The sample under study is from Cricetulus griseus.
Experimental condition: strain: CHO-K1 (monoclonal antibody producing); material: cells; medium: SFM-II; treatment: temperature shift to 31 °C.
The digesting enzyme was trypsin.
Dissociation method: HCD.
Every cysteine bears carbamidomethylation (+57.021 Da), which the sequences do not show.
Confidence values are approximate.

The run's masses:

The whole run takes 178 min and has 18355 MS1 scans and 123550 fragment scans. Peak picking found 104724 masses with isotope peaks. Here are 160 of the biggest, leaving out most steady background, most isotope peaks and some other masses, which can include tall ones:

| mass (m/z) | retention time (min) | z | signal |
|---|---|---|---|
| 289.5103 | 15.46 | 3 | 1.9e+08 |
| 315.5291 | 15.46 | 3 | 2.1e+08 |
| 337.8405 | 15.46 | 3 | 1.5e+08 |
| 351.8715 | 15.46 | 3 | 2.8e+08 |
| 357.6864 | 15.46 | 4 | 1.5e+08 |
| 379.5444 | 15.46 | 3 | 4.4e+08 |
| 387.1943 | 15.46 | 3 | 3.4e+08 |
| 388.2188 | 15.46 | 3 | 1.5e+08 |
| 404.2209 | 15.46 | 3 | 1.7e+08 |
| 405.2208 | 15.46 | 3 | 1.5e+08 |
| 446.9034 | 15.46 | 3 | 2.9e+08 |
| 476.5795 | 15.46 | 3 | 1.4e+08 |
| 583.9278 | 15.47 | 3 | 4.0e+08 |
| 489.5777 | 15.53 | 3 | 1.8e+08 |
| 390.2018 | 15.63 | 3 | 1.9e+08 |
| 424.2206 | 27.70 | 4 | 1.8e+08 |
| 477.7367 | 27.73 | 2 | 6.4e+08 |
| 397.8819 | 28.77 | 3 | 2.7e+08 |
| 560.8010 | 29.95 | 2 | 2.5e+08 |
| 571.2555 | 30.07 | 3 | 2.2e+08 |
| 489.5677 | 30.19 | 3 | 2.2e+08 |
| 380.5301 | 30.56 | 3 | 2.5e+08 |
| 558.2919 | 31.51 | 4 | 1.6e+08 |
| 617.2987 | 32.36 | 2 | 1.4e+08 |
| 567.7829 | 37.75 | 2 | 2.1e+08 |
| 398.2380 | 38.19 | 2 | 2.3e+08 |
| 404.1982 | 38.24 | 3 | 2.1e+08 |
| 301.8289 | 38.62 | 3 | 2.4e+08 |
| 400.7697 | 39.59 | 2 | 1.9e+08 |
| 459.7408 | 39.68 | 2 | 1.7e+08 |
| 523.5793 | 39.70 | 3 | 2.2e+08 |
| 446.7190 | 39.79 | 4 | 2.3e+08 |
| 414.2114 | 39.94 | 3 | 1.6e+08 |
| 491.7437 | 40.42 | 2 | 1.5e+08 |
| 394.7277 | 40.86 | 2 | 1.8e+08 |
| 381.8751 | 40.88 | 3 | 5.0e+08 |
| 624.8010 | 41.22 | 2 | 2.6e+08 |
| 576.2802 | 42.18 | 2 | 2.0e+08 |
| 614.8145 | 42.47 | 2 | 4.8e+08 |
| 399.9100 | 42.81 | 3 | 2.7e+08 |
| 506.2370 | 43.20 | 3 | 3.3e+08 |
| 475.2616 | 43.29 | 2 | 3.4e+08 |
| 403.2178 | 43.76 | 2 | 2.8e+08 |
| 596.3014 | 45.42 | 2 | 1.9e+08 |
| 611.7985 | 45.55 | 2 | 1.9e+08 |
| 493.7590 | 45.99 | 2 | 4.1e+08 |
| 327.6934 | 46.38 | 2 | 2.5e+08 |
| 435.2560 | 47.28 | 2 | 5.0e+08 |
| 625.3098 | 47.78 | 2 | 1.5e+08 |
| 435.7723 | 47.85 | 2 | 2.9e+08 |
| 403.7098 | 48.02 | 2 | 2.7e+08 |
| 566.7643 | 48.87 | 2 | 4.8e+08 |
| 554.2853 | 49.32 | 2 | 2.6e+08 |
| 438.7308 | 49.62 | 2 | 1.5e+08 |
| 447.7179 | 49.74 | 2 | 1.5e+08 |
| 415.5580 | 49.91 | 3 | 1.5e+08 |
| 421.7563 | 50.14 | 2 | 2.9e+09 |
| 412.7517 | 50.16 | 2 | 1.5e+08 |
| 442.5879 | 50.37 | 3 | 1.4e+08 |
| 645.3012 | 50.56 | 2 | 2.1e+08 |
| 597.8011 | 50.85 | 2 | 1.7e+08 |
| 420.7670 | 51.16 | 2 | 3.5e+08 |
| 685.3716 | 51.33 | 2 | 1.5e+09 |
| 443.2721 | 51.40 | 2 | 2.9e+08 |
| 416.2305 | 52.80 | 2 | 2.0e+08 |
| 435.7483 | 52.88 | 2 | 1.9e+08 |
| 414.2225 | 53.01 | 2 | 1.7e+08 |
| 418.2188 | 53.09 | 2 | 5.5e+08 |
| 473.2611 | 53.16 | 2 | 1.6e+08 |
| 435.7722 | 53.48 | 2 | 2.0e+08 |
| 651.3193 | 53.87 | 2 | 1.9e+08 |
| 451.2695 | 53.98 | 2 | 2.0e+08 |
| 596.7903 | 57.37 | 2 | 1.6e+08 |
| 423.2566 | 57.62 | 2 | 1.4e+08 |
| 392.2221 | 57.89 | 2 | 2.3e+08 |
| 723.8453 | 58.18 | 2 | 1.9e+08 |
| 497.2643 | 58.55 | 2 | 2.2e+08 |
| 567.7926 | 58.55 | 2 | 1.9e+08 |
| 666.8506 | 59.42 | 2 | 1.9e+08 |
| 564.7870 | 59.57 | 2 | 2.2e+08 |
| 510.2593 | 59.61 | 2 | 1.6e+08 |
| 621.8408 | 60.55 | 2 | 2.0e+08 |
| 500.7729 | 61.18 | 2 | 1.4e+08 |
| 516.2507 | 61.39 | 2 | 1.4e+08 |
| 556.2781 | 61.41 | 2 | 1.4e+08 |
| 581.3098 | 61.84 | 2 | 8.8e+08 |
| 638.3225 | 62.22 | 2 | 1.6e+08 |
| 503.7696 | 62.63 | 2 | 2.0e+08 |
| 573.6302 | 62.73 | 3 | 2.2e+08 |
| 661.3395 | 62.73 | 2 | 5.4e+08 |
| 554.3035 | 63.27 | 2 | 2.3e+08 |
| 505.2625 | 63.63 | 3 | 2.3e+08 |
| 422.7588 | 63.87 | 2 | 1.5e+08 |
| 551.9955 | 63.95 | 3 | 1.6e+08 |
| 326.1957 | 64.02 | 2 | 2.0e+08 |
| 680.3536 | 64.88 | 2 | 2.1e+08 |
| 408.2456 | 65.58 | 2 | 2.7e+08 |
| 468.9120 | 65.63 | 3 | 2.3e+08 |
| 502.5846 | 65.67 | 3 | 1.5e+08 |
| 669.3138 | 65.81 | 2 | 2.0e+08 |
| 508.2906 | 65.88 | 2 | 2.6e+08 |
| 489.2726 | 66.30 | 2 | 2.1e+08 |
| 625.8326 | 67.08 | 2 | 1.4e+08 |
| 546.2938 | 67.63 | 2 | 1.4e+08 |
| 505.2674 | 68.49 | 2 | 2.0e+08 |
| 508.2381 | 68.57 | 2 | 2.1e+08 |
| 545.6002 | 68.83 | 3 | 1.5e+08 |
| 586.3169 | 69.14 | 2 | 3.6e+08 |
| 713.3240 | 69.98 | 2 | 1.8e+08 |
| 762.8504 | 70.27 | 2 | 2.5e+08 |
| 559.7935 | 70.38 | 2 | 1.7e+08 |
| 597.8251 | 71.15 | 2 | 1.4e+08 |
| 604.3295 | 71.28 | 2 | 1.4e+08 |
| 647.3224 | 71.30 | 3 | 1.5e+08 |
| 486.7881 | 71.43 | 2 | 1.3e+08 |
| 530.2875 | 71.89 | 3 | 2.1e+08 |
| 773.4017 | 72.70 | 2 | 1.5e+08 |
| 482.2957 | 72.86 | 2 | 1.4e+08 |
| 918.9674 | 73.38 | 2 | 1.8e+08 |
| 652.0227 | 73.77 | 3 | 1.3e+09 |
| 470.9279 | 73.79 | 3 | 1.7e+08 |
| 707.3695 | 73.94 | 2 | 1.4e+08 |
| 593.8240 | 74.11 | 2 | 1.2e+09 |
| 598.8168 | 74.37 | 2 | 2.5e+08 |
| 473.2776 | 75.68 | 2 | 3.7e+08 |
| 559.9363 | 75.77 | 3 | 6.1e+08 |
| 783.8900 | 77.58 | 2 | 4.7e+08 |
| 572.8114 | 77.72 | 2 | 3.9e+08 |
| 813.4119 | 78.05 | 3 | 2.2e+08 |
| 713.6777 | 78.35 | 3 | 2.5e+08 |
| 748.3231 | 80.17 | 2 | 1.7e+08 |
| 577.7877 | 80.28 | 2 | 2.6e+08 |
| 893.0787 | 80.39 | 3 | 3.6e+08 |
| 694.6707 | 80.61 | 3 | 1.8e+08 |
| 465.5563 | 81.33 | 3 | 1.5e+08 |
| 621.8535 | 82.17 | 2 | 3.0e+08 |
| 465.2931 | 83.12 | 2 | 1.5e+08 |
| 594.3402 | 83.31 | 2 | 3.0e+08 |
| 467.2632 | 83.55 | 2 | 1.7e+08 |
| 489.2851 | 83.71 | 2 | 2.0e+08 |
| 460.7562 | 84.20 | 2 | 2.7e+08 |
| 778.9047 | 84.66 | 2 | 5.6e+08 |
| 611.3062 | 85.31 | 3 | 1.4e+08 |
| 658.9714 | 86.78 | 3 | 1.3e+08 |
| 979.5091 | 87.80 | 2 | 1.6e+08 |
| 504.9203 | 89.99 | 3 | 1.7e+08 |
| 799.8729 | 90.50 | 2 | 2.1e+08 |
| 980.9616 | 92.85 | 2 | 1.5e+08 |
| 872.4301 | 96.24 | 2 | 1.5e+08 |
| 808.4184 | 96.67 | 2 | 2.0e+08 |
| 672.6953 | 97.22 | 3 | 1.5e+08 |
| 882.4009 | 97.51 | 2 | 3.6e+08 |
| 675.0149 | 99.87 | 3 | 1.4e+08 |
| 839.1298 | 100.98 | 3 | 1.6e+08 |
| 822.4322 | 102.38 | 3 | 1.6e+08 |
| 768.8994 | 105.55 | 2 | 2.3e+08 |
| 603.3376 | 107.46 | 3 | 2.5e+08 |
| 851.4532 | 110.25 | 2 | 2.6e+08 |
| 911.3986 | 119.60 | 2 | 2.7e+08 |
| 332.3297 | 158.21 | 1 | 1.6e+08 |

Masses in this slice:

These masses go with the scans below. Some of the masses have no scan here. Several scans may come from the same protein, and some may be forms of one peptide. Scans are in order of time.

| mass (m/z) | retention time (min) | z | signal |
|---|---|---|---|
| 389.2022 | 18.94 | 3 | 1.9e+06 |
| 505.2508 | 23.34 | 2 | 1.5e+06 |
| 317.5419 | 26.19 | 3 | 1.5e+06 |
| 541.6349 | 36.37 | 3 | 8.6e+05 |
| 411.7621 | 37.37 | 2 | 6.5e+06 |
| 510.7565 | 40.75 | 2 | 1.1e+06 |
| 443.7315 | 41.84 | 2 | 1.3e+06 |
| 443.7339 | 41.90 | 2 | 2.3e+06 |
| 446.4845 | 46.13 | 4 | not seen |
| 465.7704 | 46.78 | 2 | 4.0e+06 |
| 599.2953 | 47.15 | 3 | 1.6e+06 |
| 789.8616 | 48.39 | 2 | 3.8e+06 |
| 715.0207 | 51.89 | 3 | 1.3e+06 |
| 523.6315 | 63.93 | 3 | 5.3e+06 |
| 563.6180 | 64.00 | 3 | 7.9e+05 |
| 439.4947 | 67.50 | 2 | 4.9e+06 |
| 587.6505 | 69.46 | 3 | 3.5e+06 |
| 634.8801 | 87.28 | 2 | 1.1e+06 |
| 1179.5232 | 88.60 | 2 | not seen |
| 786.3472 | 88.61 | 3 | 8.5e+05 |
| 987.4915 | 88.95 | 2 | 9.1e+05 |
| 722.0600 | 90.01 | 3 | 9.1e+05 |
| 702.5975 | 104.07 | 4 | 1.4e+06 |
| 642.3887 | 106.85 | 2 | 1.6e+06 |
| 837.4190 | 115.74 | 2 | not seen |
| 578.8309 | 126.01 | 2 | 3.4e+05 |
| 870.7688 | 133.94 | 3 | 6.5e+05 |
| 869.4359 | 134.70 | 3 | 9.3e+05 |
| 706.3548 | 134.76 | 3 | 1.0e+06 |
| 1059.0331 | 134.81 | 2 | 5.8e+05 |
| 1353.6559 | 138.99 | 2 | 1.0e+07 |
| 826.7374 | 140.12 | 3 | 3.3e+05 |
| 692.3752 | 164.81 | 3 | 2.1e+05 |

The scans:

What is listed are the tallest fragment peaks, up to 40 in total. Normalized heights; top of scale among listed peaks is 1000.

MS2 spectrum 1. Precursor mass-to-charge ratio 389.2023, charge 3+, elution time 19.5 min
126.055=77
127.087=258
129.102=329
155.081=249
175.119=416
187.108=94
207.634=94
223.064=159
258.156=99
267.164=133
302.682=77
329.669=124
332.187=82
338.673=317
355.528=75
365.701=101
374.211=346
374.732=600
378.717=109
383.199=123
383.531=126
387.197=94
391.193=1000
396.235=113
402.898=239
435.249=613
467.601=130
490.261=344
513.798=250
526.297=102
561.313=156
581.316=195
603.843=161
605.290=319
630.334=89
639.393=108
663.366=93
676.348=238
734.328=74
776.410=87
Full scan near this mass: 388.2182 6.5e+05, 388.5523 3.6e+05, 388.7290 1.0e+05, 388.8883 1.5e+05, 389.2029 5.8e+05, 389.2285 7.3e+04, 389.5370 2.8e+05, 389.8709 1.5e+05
Rank 1: RKFEDVSER
Confidence in the match: 99%
Also possible: none
Marked peaks: {"175.119": "y1", "207.634": "b3-H2O²⁺", "329.669": "b5-H2O²⁺", "338.673": "b5²⁺", "383.199": "parent-H2O³⁺", "383.531": "parent-NH3³⁺", "391.193": "y3", "490.261": "y4", "561.313": "b4", "605.290": "y5", "734.328": "y6"}

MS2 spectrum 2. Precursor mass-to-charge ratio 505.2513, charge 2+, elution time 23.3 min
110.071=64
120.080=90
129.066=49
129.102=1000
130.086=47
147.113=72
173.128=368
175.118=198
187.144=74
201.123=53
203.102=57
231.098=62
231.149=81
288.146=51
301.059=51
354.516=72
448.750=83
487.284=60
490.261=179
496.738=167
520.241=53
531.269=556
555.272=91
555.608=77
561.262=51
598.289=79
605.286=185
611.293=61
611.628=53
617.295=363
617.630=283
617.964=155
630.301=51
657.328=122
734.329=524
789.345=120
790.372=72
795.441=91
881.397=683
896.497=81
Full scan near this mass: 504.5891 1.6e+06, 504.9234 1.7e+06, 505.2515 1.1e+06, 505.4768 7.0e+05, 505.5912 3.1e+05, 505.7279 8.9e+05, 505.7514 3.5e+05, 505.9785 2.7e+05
Against scan 1, the neutral mass is about 156.10 Da lighter. The peaks in common include scan 1's y1, y4, y5 and y6.
Rank 1: KFEDVSER
Confidence in the match: 99%
Also possible: none
Marked peaks: {"120.080": "immonium F", "175.118": "y1", "490.261": "y4", "496.738": "parent-NH3²⁺", "520.241": "b4", "605.286": "y5", "734.329": "y6", "881.397": "y7"}

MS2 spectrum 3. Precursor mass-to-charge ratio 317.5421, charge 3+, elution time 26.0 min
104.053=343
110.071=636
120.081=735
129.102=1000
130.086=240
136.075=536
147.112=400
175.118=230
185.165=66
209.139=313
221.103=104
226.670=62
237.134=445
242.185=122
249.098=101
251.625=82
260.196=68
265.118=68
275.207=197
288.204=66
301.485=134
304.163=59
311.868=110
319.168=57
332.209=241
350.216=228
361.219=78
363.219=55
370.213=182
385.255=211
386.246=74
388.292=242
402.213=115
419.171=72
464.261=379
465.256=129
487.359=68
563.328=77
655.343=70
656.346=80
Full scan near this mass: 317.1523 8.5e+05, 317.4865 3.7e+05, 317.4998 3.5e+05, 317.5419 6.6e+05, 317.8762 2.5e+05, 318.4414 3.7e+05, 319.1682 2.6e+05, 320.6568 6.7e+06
Rank 1: HVLNVLKK
Confidence in the match: 99%
Also possible: none
Marked peaks: {"110.071": "immonium H", "129.102": "y1-H2O", "130.086": "y1-NH3", "147.112": "y1", "209.139": "a2", "237.134": "b2", "242.185": "internal LK", "275.207": "y2", "311.868": "parent-NH3³⁺", "332.209": "b3-H2O", "350.216": "b3", "388.292": "y3", "464.261": "b4", "487.359": "y4", "563.328": "b5"}

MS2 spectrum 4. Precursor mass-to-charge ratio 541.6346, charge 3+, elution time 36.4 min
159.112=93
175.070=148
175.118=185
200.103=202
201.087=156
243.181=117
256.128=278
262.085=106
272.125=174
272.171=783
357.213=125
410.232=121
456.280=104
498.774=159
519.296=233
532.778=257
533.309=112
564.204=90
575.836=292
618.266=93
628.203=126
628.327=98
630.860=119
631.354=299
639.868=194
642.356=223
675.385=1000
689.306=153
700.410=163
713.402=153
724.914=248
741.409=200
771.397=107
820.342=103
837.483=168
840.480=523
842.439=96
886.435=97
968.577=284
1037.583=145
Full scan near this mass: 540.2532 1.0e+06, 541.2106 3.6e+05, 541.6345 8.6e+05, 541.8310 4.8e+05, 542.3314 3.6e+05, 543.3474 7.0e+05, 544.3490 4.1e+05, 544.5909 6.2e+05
Rank 1: SSVAQLSLHTAQKPR
Confidence in the match: 99%
Also possible: none
Marked peaks: {"175.070": "b2", "175.118": "y1", "200.103": "internal AQ", "256.128": "b3-H2O", "272.171": "y2", "410.232": "y7-H2O²⁺", "519.296": "y9²⁺", "575.836": "y10²⁺", "630.860": "y11-H2O²⁺", "631.354": "y11-NH3²⁺", "639.868": "y11²⁺", "675.385": "y12²⁺", "700.410": "y6", "724.914": "y13²⁺", "1037.583": "y9"}

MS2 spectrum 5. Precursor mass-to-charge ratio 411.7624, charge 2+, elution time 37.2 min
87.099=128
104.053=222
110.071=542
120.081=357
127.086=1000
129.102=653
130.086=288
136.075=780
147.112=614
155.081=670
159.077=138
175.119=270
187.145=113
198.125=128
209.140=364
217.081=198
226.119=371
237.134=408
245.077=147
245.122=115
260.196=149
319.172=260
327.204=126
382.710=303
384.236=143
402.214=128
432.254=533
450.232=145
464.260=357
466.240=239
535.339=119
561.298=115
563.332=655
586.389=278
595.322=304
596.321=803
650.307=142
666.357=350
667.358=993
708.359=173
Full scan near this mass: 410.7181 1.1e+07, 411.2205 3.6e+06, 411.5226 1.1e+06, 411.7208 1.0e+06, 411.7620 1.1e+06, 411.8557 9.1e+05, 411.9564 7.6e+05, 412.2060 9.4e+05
Against scan 3, the neutral mass is about 128.09 Da lighter. The peaks in common include scan 3's b2, b4, b5 and y1. Moved by the same mass: scan 3's y3 to 260.196 (y2 here).
Rank 1: HVLNVLK
Confidence in the match: 90%
Also possible: none
Marked peaks: {"110.071": "immonium H", "129.102": "y1-H2O", "130.086": "y1-NH3", "147.112": "y1", "209.140": "a2", "237.134": "b2", "260.196": "y2", "327.204": "internal VLN", "464.260": "b4", "563.332": "b5", "586.389": "y5"}
Apparently also in the isolation window: GPAYGLSR, 2+, precursor 410.72. Ions: b2 155.081, y1 175.119, b3 226.119, y4 432.254, y5 595.322, y6 666.357

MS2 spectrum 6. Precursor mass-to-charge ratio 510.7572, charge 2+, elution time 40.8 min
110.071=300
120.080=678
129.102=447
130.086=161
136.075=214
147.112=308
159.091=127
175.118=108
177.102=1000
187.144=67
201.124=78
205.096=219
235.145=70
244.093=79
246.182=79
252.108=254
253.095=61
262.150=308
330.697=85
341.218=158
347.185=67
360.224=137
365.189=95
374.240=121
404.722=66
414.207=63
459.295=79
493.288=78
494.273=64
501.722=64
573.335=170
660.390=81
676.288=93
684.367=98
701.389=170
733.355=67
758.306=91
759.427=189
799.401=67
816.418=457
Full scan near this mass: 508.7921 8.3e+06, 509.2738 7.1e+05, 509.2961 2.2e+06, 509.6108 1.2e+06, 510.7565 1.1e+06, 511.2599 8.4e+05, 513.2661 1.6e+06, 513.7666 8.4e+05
Rank 1: GFDQNVNVK
Confidence in the match: 99%
Also possible: none
Marked peaks: {"120.080": "immonium F", "129.102": "y1-H2O", "130.086": "y1-NH3", "147.112": "y1", "177.102": "a2", "205.096": "b2", "244.093": "internal DQ", "246.182": "y2", "360.224": "y3", "459.295": "y4", "573.335": "y5", "684.367": "y6-NH3", "701.389": "y6", "758.306": "b7-NH3", "799.401": "y7-NH3", "816.418": "y7"}

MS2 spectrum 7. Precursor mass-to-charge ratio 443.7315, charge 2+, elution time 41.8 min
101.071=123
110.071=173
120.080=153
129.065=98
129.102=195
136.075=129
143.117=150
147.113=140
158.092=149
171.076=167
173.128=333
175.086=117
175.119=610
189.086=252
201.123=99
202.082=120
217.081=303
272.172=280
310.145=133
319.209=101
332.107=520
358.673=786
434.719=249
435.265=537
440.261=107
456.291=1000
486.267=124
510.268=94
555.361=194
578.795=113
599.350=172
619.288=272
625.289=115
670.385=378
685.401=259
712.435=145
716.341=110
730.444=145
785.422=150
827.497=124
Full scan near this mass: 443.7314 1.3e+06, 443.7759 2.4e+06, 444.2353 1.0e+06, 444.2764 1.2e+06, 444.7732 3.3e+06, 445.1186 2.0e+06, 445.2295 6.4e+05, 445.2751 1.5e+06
Rank 1: TDDVPLAR
Confidence in the match: 99%
Also possible: none
Marked peaks: {"158.092": "y1-NH3", "175.119": "y1", "189.086": "a2", "217.081": "b2", "332.107": "b3", "456.291": "y4", "555.361": "y5", "670.385": "y6"}

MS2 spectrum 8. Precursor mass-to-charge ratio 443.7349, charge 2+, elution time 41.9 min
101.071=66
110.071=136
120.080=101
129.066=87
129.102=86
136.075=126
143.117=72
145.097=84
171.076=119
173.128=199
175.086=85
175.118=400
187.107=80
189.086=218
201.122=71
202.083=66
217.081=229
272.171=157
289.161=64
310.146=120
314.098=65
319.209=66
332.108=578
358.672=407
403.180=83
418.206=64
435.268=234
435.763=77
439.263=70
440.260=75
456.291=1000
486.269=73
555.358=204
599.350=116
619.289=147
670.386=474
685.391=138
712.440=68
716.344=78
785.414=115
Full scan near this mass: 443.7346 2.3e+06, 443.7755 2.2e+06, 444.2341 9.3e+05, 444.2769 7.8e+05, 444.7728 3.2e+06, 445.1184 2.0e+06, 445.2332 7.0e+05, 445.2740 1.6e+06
The same precursor as scan 7 and at about the same time. Shared peaks include scan 7's b2, b3, y1, y4, y5 and y6.
Rank 1: TDDVPLAR
Confidence in the match: 99%
Also possible: none
Marked peaks: {"175.118": "y1", "189.086": "a2", "217.081": "b2", "314.098": "b3-H2O", "332.108": "b3", "439.263": "y4-NH3", "456.291": "y4", "555.358": "y5", "670.386": "y6", "785.414": "y7"}

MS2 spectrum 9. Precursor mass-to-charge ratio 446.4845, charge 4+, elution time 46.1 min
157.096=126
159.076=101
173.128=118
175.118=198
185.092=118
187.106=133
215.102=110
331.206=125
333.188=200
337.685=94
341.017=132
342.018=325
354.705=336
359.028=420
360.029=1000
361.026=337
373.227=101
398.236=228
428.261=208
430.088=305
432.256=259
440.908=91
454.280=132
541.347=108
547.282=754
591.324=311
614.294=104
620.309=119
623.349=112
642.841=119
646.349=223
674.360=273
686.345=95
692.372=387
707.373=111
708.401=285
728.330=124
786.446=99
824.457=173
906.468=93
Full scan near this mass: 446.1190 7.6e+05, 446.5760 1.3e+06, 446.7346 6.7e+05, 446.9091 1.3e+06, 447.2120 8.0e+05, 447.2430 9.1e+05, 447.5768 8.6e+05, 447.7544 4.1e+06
Rank 1: VDANVSVHHPGEPLGVR
Confidence in the match: 90%
Also possible: none
Marked peaks: {"175.118": "y1", "187.106": "a2", "215.102": "b2", "331.206": "y3", "541.347": "y5", "642.841": "y12²⁺", "692.372": "y13²⁺", "824.457": "y8"}
Apparently also in the isolation window: RVTAYTVDVTGR, 3+, precursor 446.58. Ions: y3 333.188, b4 428.261, y4 432.256, y5 547.282, b5 591.324, y6 646.349, b8 906.468

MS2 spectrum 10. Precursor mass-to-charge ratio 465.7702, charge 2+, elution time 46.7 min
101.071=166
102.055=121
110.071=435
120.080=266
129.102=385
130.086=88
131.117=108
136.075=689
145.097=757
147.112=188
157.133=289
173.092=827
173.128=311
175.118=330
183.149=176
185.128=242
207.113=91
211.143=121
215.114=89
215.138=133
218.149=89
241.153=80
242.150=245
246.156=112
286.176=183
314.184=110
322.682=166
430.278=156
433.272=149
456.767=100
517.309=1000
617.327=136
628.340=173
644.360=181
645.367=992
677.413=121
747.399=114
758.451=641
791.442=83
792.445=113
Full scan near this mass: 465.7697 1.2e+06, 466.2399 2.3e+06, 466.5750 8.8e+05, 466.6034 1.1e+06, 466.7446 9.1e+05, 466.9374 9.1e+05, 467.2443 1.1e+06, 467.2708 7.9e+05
Rank 1: TALQSALAR
Confidence in the match: 99%
Also possible: none
Marked peaks: {"101.071": "immonium Q", "145.097": "a2", "157.133": "internal AL-CO", "173.092": "b2", "175.118": "y1", "185.128": "internal AL", "242.150": "internal LQ", "246.156": "y2", "286.176": "b3", "314.184": "y6-H2O²⁺", "430.278": "y4", "456.767": "parent-H2O²⁺", "517.309": "y5", "628.340": "y6-NH3", "645.367": "y6", "758.451": "y7"}

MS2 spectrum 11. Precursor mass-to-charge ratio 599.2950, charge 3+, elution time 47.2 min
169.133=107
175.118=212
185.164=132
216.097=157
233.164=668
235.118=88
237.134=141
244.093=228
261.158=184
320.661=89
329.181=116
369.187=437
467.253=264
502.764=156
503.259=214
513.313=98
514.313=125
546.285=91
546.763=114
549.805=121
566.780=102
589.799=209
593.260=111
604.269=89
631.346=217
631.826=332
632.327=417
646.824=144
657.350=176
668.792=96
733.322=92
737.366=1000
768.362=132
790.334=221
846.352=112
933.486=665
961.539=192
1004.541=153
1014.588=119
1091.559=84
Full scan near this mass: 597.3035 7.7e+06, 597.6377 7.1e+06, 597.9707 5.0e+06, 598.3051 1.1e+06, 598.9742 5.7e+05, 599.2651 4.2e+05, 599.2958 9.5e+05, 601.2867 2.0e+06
Rank 1: FLNENSSAPVPHGEAAR
Confidence in the match: 99%
Also possible: none
Marked peaks: {"175.118": "y1", "216.097": "internal NE-CO", "233.164": "a2", "235.118": "internal PH", "244.093": "internal NE", "261.158": "b2", "320.661": "y6²⁺", "369.187": "y7²⁺", "467.253": "y9²⁺", "502.764": "y10²⁺", "503.259": "y5", "546.285": "y11²⁺", "589.799": "y12²⁺", "646.824": "y13²⁺", "737.366": "y7", "768.362": "y15²⁺", "846.352": "b8-NH3", "933.486": "y9", "1004.541": "y10", "1091.559": "y11"}

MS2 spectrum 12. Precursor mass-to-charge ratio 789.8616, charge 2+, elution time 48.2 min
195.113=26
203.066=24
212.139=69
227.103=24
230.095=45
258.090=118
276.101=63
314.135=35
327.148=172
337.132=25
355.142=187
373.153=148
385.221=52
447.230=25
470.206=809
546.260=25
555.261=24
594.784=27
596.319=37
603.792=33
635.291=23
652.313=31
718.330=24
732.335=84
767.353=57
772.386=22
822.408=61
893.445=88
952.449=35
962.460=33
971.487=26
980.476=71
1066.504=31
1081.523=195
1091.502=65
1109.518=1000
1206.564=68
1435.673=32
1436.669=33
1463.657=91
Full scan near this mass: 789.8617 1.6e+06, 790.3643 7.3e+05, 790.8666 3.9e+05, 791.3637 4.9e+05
Rank 1: VERPNPEASEPPCP
Confidence in the match: 99%
Also possible: none
Marked peaks: {"195.113": "internal PP", "227.103": "internal PE", "258.090": "y2-H2O", "276.101": "y2", "314.135": "internal SEP", "355.142": "y3-H2O", "373.153": "y3", "385.221": "b3", "447.230": "b8²⁺", "470.206": "y4", "546.260": "b10-H2O²⁺", "555.261": "b10²⁺", "594.784": "b11-H2O²⁺", "596.319": "b5", "603.792": "b11²⁺", "652.313": "b12²⁺", "732.335": "b13²⁺", "822.408": "b7", "893.445": "b8", "962.460": "b9-H2O", "980.476": "b9", "1081.523": "a10", "1091.502": "b10-H2O", "1109.518": "b10", "1206.564": "b11", "1463.657": "b13"}

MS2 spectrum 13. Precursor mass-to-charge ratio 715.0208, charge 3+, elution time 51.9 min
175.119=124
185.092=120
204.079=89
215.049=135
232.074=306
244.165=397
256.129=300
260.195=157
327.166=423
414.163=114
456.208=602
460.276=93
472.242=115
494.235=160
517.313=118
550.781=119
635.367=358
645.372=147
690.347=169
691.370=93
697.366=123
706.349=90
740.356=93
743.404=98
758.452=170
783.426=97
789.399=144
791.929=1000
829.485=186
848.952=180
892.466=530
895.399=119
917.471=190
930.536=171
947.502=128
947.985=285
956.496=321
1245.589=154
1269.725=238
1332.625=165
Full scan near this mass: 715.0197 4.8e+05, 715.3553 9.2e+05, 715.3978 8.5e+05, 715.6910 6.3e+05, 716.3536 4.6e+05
Against scan 10, the neutral mass is about 1212.51 Da heavier. Recurring here: that scan's y1, y5, y6 and y7.
Rank 1: ACQSNPSEPNKTALQSALAR
Confidence in the match: 99%
Also possible: none
Marked peaks: {"175.119": "y1", "185.092": "internal PS", "204.079": "a2", "232.074": "b2", "517.313": "y5", "635.367": "y12²⁺", "645.372": "y6", "691.370": "y13-NH3²⁺", "743.404": "y14²⁺", "758.452": "y7", "791.929": "y15²⁺", "829.485": "y8", "848.952": "y16²⁺", "892.466": "y17²⁺", "930.536": "y9", "947.985": "y18-NH3²⁺", "956.496": "y18²⁺", "1269.725": "y12"}

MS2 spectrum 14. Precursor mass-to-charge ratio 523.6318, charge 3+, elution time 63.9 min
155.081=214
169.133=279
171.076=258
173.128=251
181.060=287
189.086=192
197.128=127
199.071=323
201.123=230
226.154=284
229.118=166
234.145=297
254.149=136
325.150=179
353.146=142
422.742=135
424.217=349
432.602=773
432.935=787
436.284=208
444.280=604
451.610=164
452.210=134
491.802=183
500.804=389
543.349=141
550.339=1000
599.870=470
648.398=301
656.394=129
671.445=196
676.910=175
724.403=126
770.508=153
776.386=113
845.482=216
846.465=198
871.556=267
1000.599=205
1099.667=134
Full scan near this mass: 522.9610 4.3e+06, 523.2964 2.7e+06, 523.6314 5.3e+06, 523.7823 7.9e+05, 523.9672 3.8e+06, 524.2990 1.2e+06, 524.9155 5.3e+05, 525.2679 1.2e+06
Rank 1: ESGPVVETVKVPLSK
Confidence in the match: 99%
Also possible: none
Marked peaks: {"155.081": "internal GP", "169.133": "internal PV-CO", "173.128": "internal TV-CO", "189.086": "a2", "197.128": "internal PV", "199.071": "b2-H2O", "201.123": "internal TV", "229.118": "internal VE", "234.145": "y2", "254.149": "internal GPV", "353.146": "b4-H2O", "432.602": "y12³⁺", "432.935": "y12³⁺ isotope", "436.284": "y8²⁺", "444.280": "y4", "451.610": "y13³⁺", "452.210": "b5-H2O", "491.802": "y9-H2O²⁺", "500.804": "y9²⁺", "543.349": "y5", "550.339": "y10²⁺", "599.870": "y11²⁺", "648.398": "y12²⁺", "671.445": "y6", "676.910": "y13²⁺", "770.508": "y7", "871.556": "y8", "1000.599": "y9", "1099.667": "y10"}

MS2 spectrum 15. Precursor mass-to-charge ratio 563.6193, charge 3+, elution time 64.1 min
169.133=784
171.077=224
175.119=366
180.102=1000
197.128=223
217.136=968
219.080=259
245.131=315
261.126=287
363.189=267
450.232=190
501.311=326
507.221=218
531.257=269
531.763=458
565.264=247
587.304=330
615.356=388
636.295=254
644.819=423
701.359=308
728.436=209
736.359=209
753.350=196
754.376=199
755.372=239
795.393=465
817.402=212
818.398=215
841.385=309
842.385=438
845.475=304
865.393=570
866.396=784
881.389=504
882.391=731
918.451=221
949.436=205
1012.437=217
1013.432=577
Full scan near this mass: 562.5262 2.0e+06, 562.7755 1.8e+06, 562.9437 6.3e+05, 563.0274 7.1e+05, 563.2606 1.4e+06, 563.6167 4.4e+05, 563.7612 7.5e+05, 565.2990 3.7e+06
Rank 1: VGMIDGECVINPTRK
Confidence in the match: 99%
Also possible: none
Marked peaks: {"501.311": "y4", "587.304": "y10²⁺", "615.356": "y5", "636.295": "y11-NH3²⁺", "644.819": "y11²⁺", "701.359": "y12²⁺", "728.436": "y6", "795.393": "y14²⁺"}

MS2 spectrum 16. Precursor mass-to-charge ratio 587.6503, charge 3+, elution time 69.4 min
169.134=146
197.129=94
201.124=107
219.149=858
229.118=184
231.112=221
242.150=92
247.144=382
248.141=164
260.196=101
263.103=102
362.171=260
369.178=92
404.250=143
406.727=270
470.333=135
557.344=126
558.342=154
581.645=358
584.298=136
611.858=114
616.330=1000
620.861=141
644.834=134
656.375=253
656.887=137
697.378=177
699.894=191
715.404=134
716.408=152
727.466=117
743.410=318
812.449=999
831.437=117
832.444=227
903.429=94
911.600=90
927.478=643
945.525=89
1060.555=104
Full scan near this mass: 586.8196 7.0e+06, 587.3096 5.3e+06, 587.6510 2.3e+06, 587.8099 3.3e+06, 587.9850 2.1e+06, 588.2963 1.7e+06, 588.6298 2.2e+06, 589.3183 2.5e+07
Rank 1: QFSSAEEAALKEPIIK
Confidence in the match: 99%
Also possible: none
Marked peaks: {"248.141": "a2", "260.196": "y2", "470.333": "y4", "581.645": "parent-H2O³⁺", "611.858": "y11-H2O²⁺", "620.861": "y11²⁺", "656.375": "y12²⁺", "699.894": "y13²⁺", "727.466": "y6", "743.410": "y14²⁺", "911.600": "y8"}

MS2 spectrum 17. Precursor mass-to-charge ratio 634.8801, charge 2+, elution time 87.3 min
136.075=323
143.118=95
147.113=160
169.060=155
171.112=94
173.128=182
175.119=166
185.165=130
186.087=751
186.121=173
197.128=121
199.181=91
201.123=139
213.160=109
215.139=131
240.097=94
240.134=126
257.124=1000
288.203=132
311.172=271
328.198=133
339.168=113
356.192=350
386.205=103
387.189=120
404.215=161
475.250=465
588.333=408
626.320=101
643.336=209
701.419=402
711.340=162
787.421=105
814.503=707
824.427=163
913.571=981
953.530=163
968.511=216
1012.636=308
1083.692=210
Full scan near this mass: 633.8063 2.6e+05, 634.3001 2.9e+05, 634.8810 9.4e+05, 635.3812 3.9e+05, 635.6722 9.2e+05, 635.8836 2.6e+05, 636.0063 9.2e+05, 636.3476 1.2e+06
Rank 1: ANAVVLLIAQEK
Confidence in the match: 99%
Also possible: none
Marked peaks: {"143.118": "internal AV-CO", "147.113": "y1", "169.060": "b2-NH3", "171.112": "internal AV", "185.165": "internal VL-CO", "186.087": "b2", "213.160": "internal VL", "240.097": "b3-NH3", "257.124": "b3", "328.198": "a4", "339.168": "b4-NH3", "356.192": "b4", "386.205": "y3-H2O", "387.189": "y3-NH3", "404.215": "y3", "475.250": "y4", "588.333": "y5", "701.419": "y6", "814.503": "y7", "913.571": "y8", "1012.636": "y9"}

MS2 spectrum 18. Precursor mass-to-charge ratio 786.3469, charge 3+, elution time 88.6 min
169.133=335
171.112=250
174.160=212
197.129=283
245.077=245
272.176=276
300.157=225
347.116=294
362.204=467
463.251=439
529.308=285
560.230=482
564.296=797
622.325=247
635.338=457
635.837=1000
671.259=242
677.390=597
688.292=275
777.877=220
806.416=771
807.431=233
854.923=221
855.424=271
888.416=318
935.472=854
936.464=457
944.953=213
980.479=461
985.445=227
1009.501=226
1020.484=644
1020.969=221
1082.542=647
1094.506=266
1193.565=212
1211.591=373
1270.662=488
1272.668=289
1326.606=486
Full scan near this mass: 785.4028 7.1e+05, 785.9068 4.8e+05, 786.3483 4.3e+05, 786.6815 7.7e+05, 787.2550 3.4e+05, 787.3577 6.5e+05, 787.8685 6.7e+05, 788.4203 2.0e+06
Rank 1: WCNVQNTQDEFEELTTSQK
Confidence in the match: 99%
Also possible: none
Marked peaks: {"245.077": "internal DE", "347.116": "b2", "362.204": "y3", "463.251": "y4", "560.230": "b4", "564.296": "y5", "671.259": "b5-NH3", "677.390": "y6", "688.292": "b5", "806.416": "y7", "935.472": "y8", "1082.542": "y9", "1193.565": "y10-H2O", "1211.591": "y10", "1326.606": "y11"}

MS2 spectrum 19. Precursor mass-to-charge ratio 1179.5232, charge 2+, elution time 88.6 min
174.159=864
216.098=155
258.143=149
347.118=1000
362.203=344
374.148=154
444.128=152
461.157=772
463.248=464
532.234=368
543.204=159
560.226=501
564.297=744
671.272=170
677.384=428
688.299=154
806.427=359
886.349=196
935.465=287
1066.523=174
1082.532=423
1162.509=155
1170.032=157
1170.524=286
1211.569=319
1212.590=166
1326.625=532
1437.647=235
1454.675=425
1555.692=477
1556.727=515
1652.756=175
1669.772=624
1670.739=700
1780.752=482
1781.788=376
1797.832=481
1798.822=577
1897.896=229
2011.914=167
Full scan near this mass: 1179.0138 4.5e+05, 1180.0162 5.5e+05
Rank 1: WCNVQNTQDEFEELTTSQK picked at isotope +1
Confidence in the match: 80%
Also possible: WCNVQN[Deamidated]TQDEFEELTTSQK (20%)
Marked peaks (best match): {"216.098": "internal NT", "258.143": "y2-NH3", "347.118": "b2", "362.203": "y3", "374.148": "internal CNV", "444.128": "b3-NH3", "461.157": "b3", "463.248": "y4", "532.234": "a4", "543.204": "b4-NH3", "560.226": "b4", "564.297": "y5", "671.272": "b5-NH3", "677.384": "y6", "688.299": "b5", "806.427": "y7", "886.349": "b7-NH3", "935.465": "y8", "1082.532": "y9", "1170.032": "parent-H2O²⁺", "1170.524": "parent-NH3²⁺", "1211.569": "y10", "1326.625": "y11", "1437.647": "y12-NH3", "1454.675": "y12", "1555.692": "y13", "1652.756": "y14-NH3", "1669.772": "y14", "1780.752": "y15-NH3", "1797.832": "y15", "1798.822": "y15 isotope"}

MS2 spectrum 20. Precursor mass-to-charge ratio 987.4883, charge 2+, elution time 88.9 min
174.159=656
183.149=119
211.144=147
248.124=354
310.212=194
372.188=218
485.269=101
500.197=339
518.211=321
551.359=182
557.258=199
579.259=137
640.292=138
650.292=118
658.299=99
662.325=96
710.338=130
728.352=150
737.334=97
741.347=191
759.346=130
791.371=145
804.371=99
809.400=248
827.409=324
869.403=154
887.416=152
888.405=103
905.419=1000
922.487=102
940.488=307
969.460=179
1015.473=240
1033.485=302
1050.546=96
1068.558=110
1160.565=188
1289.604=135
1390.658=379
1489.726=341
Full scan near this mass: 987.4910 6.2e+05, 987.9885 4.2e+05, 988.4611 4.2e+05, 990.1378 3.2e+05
Rank 1: TAAQIVTEQQLELMQDR
Confidence in the match: 90%
Also possible: none
Marked peaks: {"372.188": "b4", "485.269": "b5", "662.325": "y5", "791.371": "y6", "887.416": "y7-NH3", "1015.473": "y8-NH3", "1160.565": "y9", "1289.604": "y10", "1390.658": "y11", "1489.726": "y12"}

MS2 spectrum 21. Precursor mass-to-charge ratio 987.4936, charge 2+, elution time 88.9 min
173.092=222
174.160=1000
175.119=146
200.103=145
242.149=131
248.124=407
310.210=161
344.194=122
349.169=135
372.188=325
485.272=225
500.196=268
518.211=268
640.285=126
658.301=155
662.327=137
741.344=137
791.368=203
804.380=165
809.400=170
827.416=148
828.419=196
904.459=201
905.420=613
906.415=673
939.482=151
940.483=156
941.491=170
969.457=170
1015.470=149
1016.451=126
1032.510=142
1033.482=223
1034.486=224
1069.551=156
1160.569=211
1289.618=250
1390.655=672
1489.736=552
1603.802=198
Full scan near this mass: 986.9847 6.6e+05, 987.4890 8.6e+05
The same precursor as scan 20 and at about the same time. Recurring here: scan 20's b4, b5, y5, y6, y9, y10, y11 and y12.
Rank 1: TAAQIVTEQQLELMQDR
Confidence in the match: 99%
Also possible: none
Marked peaks: {"173.092": "b2", "175.119": "y1", "344.194": "a4", "372.188": "b4", "485.272": "b5", "662.327": "y5", "791.368": "y6", "904.459": "y7", "1015.470": "y8-NH3", "1032.510": "y8", "1160.569": "y9", "1289.618": "y10", "1390.655": "y11", "1489.736": "y12"}

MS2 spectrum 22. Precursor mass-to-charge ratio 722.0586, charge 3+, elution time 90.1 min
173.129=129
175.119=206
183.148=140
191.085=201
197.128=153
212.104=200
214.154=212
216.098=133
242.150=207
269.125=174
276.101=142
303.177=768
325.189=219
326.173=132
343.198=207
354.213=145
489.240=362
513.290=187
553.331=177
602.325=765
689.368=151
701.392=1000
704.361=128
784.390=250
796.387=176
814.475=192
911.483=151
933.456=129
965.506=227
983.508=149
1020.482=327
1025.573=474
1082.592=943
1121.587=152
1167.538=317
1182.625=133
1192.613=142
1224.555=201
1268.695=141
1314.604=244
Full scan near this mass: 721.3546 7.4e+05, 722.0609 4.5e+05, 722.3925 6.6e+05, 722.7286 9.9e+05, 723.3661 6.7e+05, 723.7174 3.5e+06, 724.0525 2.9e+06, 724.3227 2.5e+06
Rank 1: QITPLSQQSVGPNIVIADQR
Confidence in the match: 99%
Also possible: none
Marked peaks: {"175.119": "y1", "212.104": "internal PN", "214.154": "a2", "216.098": "internal SQ", "242.150": "b2", "269.125": "internal GPN", "303.177": "y2", "325.189": "b3-H2O", "326.173": "b3-NH3", "343.198": "b3", "489.240": "y4", "513.290": "y9²⁺", "553.331": "b5", "602.325": "y5", "701.392": "y6", "814.475": "y7", "965.506": "b9-H2O", "983.508": "b9", "1025.573": "y9", "1082.592": "b10", "1121.587": "b11-H2O", "1268.695": "y12"}

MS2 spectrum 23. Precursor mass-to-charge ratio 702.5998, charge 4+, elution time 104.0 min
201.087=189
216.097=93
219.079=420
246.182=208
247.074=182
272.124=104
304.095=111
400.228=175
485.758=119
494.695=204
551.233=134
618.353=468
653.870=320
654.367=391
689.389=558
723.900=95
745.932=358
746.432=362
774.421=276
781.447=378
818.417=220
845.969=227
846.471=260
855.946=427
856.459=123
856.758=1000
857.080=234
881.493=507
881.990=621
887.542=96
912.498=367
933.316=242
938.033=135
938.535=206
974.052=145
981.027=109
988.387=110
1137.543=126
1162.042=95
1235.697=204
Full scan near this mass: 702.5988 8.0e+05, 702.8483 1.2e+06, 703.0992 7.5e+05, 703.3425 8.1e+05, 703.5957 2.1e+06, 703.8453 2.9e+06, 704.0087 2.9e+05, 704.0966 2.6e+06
Rank 1: DMGEEGDQAIAEALAAPNHFVLKPQR
Confidence in the match: 90%
Also possible: none
Marked peaks: {"201.087": "internal AE", "219.079": "a2", "247.074": "b2", "272.124": "internal AEA", "304.095": "b3", "400.228": "y3", "618.353": "y10²⁺", "653.870": "y11²⁺", "654.367": "y11²⁺ isotope", "689.389": "y12²⁺", "745.932": "y13²⁺", "746.432": "y13²⁺ isotope", "781.447": "y14²⁺", "845.969": "y15²⁺", "846.471": "y15²⁺ isotope", "881.493": "y16²⁺", "881.990": "y16²⁺ isotope", "887.542": "y7", "933.316": "b9", "938.033": "y17²⁺", "938.535": "y17²⁺ isotope", "1235.697": "y10"}

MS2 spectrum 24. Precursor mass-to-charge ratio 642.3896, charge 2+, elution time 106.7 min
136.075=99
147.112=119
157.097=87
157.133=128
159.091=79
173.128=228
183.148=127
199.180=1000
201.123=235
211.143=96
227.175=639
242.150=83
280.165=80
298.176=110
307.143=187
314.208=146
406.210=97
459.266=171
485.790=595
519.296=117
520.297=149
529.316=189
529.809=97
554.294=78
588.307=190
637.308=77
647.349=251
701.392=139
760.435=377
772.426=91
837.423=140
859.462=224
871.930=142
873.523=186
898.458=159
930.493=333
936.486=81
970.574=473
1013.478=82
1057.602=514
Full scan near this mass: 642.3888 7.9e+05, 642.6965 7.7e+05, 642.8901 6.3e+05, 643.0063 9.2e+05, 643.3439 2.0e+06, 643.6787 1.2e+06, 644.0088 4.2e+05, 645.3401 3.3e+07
Rank 1: LLSPLLQIVCK
Confidence in the match: 99%
Also possible: none
Marked peaks: {"147.112": "y1", "183.148": "internal PL-CO", "199.180": "a2", "211.143": "internal PL", "227.175": "b2", "242.150": "internal LQ", "280.165": "internal LSP-H2O", "298.176": "internal LSP", "307.143": "y2", "314.208": "b3", "406.210": "y3", "485.790": "y8²⁺", "519.296": "y4", "520.297": "y9-H2O²⁺", "647.349": "y5", "760.435": "y6", "873.523": "y7", "970.574": "y8", "1057.602": "y9"}
Apparently also in the isolation window: TVLQIDNNVASALEGINR, 3+, precursor 643.01. Ions: b2 201.123, y4 459.266, y5 588.307, y6 701.392, y7 772.426, y8 859.462, b8 898.458, y9 930.493

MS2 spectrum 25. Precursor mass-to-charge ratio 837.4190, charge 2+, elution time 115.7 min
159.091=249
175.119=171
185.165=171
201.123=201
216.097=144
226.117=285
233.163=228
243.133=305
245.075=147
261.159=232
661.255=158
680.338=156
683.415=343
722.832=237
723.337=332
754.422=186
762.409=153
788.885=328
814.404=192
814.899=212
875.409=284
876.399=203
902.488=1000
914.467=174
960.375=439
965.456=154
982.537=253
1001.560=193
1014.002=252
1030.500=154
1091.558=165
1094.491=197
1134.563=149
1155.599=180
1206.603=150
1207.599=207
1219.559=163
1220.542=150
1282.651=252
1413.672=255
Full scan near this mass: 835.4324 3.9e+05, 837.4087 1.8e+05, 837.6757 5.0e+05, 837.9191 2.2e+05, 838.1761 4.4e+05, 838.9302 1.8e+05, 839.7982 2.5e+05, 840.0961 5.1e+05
Rank 1: LFMDGQEVAVVYFR
Confidence in the match: 90%
Also possible: none
Marked peaks: {"175.119": "y1", "233.163": "a2", "261.159": "b2", "754.422": "y6", "982.537": "y8", "1282.651": "y11", "1413.672": "y12"}

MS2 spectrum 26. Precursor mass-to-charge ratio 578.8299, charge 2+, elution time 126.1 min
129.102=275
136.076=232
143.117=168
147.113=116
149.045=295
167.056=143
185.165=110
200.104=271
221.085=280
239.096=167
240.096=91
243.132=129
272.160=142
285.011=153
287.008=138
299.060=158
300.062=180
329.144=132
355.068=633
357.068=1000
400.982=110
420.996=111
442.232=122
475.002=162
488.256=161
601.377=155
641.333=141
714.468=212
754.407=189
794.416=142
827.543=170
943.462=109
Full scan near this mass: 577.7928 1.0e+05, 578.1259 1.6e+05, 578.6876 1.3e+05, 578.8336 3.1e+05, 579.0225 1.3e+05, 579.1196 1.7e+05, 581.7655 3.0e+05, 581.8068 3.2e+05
Rank 1: AQELQALLGLT
Confidence in the match: 98%
Also possible: none
Marked peaks: {"200.104": "b2", "272.160": "y3-H2O", "329.144": "b3", "442.232": "b4", "641.333": "b6", "754.407": "b7"}

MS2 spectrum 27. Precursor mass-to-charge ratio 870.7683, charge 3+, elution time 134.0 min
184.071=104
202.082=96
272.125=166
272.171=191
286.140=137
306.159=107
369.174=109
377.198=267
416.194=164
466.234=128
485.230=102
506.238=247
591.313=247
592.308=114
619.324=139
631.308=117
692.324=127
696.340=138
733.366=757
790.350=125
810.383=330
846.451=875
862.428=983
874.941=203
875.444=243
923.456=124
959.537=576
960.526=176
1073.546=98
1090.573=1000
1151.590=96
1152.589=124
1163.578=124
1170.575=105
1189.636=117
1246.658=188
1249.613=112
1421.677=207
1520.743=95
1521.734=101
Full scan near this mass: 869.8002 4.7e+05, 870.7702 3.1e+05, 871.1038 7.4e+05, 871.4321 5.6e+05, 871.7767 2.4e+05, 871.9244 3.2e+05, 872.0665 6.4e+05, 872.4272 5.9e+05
Rank 1: VGDPPPEGLPGFNSGVMLLNLEAMR
Confidence in the match: 99%
Also possible: none
Marked peaks: {"184.071": "internal NS-H2O", "202.082": "internal NS", "272.125": "b3", "306.159": "y2", "369.174": "b4", "377.198": "y3", "416.194": "internal PGFN", "466.234": "b5", "506.238": "y4", "591.313": "internal PPPEGL", "619.324": "y5", "692.324": "b7", "733.366": "y6", "846.451": "y7", "862.428": "b9", "874.941": "y16²⁺", "875.444": "y16²⁺ isotope", "959.537": "y8", "1073.546": "y9-NH3", "1090.573": "y9", "1163.578": "b12", "1189.636": "y10", "1246.658": "y11", "1421.677": "b15", "1520.743": "b16"}

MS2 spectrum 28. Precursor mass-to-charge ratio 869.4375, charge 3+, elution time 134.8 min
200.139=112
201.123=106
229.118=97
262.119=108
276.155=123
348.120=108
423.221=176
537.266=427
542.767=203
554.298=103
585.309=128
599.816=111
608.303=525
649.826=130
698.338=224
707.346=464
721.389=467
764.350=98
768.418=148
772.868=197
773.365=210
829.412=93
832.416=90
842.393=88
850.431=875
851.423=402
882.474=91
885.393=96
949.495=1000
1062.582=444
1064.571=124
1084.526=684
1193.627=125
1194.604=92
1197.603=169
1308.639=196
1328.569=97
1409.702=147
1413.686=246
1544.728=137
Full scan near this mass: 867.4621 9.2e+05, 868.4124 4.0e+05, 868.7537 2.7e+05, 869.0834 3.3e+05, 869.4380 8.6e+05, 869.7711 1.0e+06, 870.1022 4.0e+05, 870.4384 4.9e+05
Rank 1: KAPQETLNSDITDMLVELANFEK
Confidence in the match: 99%
Also possible: none
Marked peaks: {"200.139": "b2", "201.123": "internal DI-CO", "229.118": "internal DI", "262.119": "internal NF", "276.155": "y2", "348.120": "internal TDM", "423.221": "y3", "537.266": "y4", "542.767": "b10²⁺", "554.298": "b5", "608.303": "y5", "649.826": "b12²⁺", "698.338": "b13-H2O²⁺", "707.346": "b13²⁺", "721.389": "y6", "764.350": "b14-NH3²⁺", "768.418": "b7", "772.868": "b14²⁺", "773.365": "b14²⁺ isotope", "829.412": "b15²⁺", "832.416": "y7-H2O", "850.431": "y7", "882.474": "b8", "949.495": "y8", "1062.582": "y9", "1084.526": "b10", "1193.627": "y10", "1197.603": "b11", "1308.639": "y11", "1409.702": "y12", "1413.686": "b13", "1544.728": "b14"}

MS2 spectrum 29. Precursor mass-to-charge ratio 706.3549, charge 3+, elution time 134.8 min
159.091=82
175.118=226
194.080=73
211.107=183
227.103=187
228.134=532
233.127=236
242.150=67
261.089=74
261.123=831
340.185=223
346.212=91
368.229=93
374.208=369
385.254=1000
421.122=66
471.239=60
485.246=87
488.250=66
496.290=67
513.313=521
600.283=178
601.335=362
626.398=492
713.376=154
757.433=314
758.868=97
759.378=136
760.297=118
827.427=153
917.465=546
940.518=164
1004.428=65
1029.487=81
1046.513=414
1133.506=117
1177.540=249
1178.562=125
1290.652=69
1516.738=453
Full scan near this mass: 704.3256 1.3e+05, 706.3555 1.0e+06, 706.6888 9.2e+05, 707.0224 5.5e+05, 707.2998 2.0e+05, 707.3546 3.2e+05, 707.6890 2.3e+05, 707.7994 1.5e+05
Rank 1: VQPYIPELMECMLQPLR
Confidence in the match: 99%
Also possible: none
Marked peaks: {"175.118": "y1", "211.107": "b2-NH3", "227.103": "internal PE", "228.134": "b2", "233.127": "internal PY-CO", "242.150": "internal LQ", "261.089": "internal ME", "261.123": "internal PY", "340.185": "internal IPE", "368.229": "y3-NH3", "374.208": "internal PYI", "385.254": "y3", "421.122": "internal MEC", "488.250": "b4", "496.290": "y4-NH3", "513.313": "y4", "601.335": "b5", "626.398": "y5", "757.433": "y6", "758.868": "y12²⁺", "760.297": "internal PELMEC", "827.427": "b7", "917.465": "y7", "940.518": "b8", "1029.487": "y8-NH3", "1046.513": "y8", "1177.540": "y9", "1290.652": "y10", "1516.738": "y12"}

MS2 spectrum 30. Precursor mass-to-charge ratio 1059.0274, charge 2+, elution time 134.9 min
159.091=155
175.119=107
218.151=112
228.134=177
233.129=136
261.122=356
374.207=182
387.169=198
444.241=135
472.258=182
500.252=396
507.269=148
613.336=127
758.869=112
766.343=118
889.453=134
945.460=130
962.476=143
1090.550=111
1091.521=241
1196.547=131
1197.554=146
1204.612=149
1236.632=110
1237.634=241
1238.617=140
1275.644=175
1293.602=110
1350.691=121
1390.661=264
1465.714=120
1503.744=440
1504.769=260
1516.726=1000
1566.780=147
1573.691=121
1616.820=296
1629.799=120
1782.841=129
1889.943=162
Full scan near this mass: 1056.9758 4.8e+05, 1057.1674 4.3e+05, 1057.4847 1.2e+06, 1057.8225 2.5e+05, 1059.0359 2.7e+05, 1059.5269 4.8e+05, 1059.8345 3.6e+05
Same neutral mass as scan 29, at another charge and at about the same time. The peaks in common include scan 29's b2, y1, y12 and y12²⁺.
Rank 1: VQPYIPELMECMLQPLR
Confidence in the match: 90%
Also possible: none
Marked peaks: {"175.119": "y1", "228.134": "b2", "374.207": "internal PYI", "758.869": "y12²⁺", "945.460": "y15²⁺", "1516.726": "y12", "1629.799": "y13", "1889.943": "y15"}
Apparently also in the isolation window: TPMGIILDALEQQEESITK, 2+, precursor 1058.54. Ions: b4 387.169, b5 500.252, b6 613.336, y8 962.476, y9 1091.521, y11 1275.644, y12 1390.661, y13 1503.744

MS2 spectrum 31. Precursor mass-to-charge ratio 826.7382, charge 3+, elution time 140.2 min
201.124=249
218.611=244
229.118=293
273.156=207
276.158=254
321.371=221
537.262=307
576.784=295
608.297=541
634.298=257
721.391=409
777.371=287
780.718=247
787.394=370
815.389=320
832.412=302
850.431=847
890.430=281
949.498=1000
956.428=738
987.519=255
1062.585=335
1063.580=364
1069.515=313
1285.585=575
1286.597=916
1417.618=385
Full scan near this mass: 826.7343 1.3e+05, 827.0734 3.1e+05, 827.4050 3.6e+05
Relative to scan 28, this peptide measures about 128.10 Da lighter. Shared peaks include scan 28's y2, y4, y5, y6, y7, y8 and y9. Moved by the same mass: scan 28's b10 to 956.428 (b9 here), b11 to 1069.515 (b10 here), b13 to 1285.585 (b12 here).
Rank 1: APQETLNSDITDMLVELANFEK
Confidence in the match: 90%
Also possible: none
Marked peaks: {"201.124": "internal DI-CO", "229.118": "internal DI", "276.158": "y2", "537.262": "y4", "608.297": "y5", "721.391": "y6", "832.412": "y7-H2O", "850.431": "y7", "949.498": "y8", "956.428": "b9", "1062.585": "y9", "1063.580": "y9 isotope", "1069.515": "b10", "1285.585": "b12"}

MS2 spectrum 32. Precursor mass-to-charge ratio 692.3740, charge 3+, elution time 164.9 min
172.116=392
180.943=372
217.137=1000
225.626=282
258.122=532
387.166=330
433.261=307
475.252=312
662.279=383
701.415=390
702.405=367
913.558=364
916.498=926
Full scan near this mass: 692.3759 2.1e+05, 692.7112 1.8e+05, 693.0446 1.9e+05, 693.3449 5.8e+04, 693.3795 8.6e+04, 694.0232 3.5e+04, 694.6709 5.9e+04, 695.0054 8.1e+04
Relative to scan 17, the neutral mass is about 806.35 Da heavier. The peaks in common include scan 17's y4, y6 and y8.
Rank 1: AWELYGSANAVVLLIAQEK
Confidence in the match: 90%
Also possible: none
Marked peaks: {"258.122": "b2", "387.166": "b3", "475.252": "y4", "701.415": "y6", "913.558": "y8"}

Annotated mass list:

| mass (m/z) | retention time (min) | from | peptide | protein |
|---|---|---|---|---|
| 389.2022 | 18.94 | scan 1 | RKFEDVSER | Gss |
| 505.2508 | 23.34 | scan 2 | KFEDVSER | Gss |
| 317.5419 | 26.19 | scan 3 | HVLNVLKK | Gss |
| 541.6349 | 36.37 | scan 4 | SSVAQLSLHTAQKPR | Gatb |
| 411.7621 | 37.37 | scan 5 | HVLNVLK | Gss |
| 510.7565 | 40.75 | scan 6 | GFDQNVNVK | Psmc4 |
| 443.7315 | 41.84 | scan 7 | TDDVPLAR | Ipo4 |
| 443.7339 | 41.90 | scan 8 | TDDVPLAR | Ipo4 |
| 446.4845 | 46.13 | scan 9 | VDANVSVHHPGEPLGVR | Gatb |
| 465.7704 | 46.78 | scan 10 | TALQSALAR | Ipo4 |
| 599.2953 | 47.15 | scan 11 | FLNENSSAPVPHGEAAR | Kinase D-interacting substrate of 220 kDa (A0A8C2MBV4) |
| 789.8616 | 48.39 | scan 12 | VERPNPEASEPPCP | ATPase family AAA domain-containing protein 3A (G3I432) |
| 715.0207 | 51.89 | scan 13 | ACQSNPSEPNKTALQSALAR | Ipo4 |
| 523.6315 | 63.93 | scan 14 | ESGPVVETVKVPLSK | Pnpt1 |
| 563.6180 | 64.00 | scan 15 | VGMIDGECVINPTRK | Pnpt1 |
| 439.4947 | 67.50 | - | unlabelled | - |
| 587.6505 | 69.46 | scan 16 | QFSSAEEAALKEPIIK | Mccc2 |
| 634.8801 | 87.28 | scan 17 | ANAVVLLIAQEK | Gss |
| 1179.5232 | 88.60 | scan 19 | WCNVQNTQDEFEELTTSQK picked at isotope +1 (uncertain) | Dck |
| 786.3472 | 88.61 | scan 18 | WCNVQNTQDEFEELTTSQK | Dck |
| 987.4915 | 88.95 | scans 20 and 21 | TAAQIVTEQQLELMQDR | Gatb |
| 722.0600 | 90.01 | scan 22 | QITPLSQQSVGPNIVIADQR | MLV-related proviral Env polyprotein-like (A0A9J7FFQ6) |
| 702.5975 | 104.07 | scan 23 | DMGEEGDQAIAEALAAPNHFVLKPQR | Gss |
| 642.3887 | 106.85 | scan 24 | LLSPLLQIVCK | Ipo4 |
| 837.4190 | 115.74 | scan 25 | LFMDGQEVAVVYFR | Gss |
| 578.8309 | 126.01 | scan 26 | AQELQALLGLT | Ipo4 |
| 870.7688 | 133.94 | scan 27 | VGDPPPEGLPGFNSGVMLLNLEAMR | Arf-GAP with coiled-coil, ANK repeat and PH domain-containing protein (G3GSJ5) |
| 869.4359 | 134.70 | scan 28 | KAPQETLNSDITDMLVELANFEK | Polb |
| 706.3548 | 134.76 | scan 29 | VQPYIPELMECMLQPLR | Ipo4 |
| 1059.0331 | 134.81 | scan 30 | VQPYIPELMECMLQPLR | Ipo4 |
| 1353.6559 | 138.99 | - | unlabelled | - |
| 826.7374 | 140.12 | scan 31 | APQETLNSDITDMLVELANFEK | Polb |
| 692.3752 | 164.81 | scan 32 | AWELYGSANAVVLLIAQEK | Gss |

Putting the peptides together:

- Scans 1, 2, 3, 5, 17, 23, 25 and 32: 8 peptides of Glutathione synthetase (Gss, G3HAP7). These scans cover residues 165-172, 195-213, 237-245, 254-267 and 342-367 of its 474 residues.
- Scans 4, 9, 20 and 21: 3 peptides of Glutamyl-tRNA(Gln) amidotransferase subunit B, mitochondrial (Gatb, G3ID32). These scans cover residues 43-57, 260-276 and 482-498 of its 557 residues.
- Scans 7, 8, 10, 13, 24, 26, 29 and 30: 6 peptides of Importin-4 isoform X1 (Ipo4, A0A9J7HGI5). These scans cover residues 193-200, 391-401, 473-489, 731-750 and 1104-1114 of its 1114 residues.
- Scans 14 and 15: 2 peptides of Polyribonucleotide nucleotidyltransferase 1, mitochondrial (Pnpt1, A0A8C2LVM9). These scans cover residues 199-213 and 608-622 of its 790 residues.
- Scans 28 and 31: 2 peptides of DNA polymerase (Polb, G3HHH7). These scans cover residues 5-27 of its 335 residues.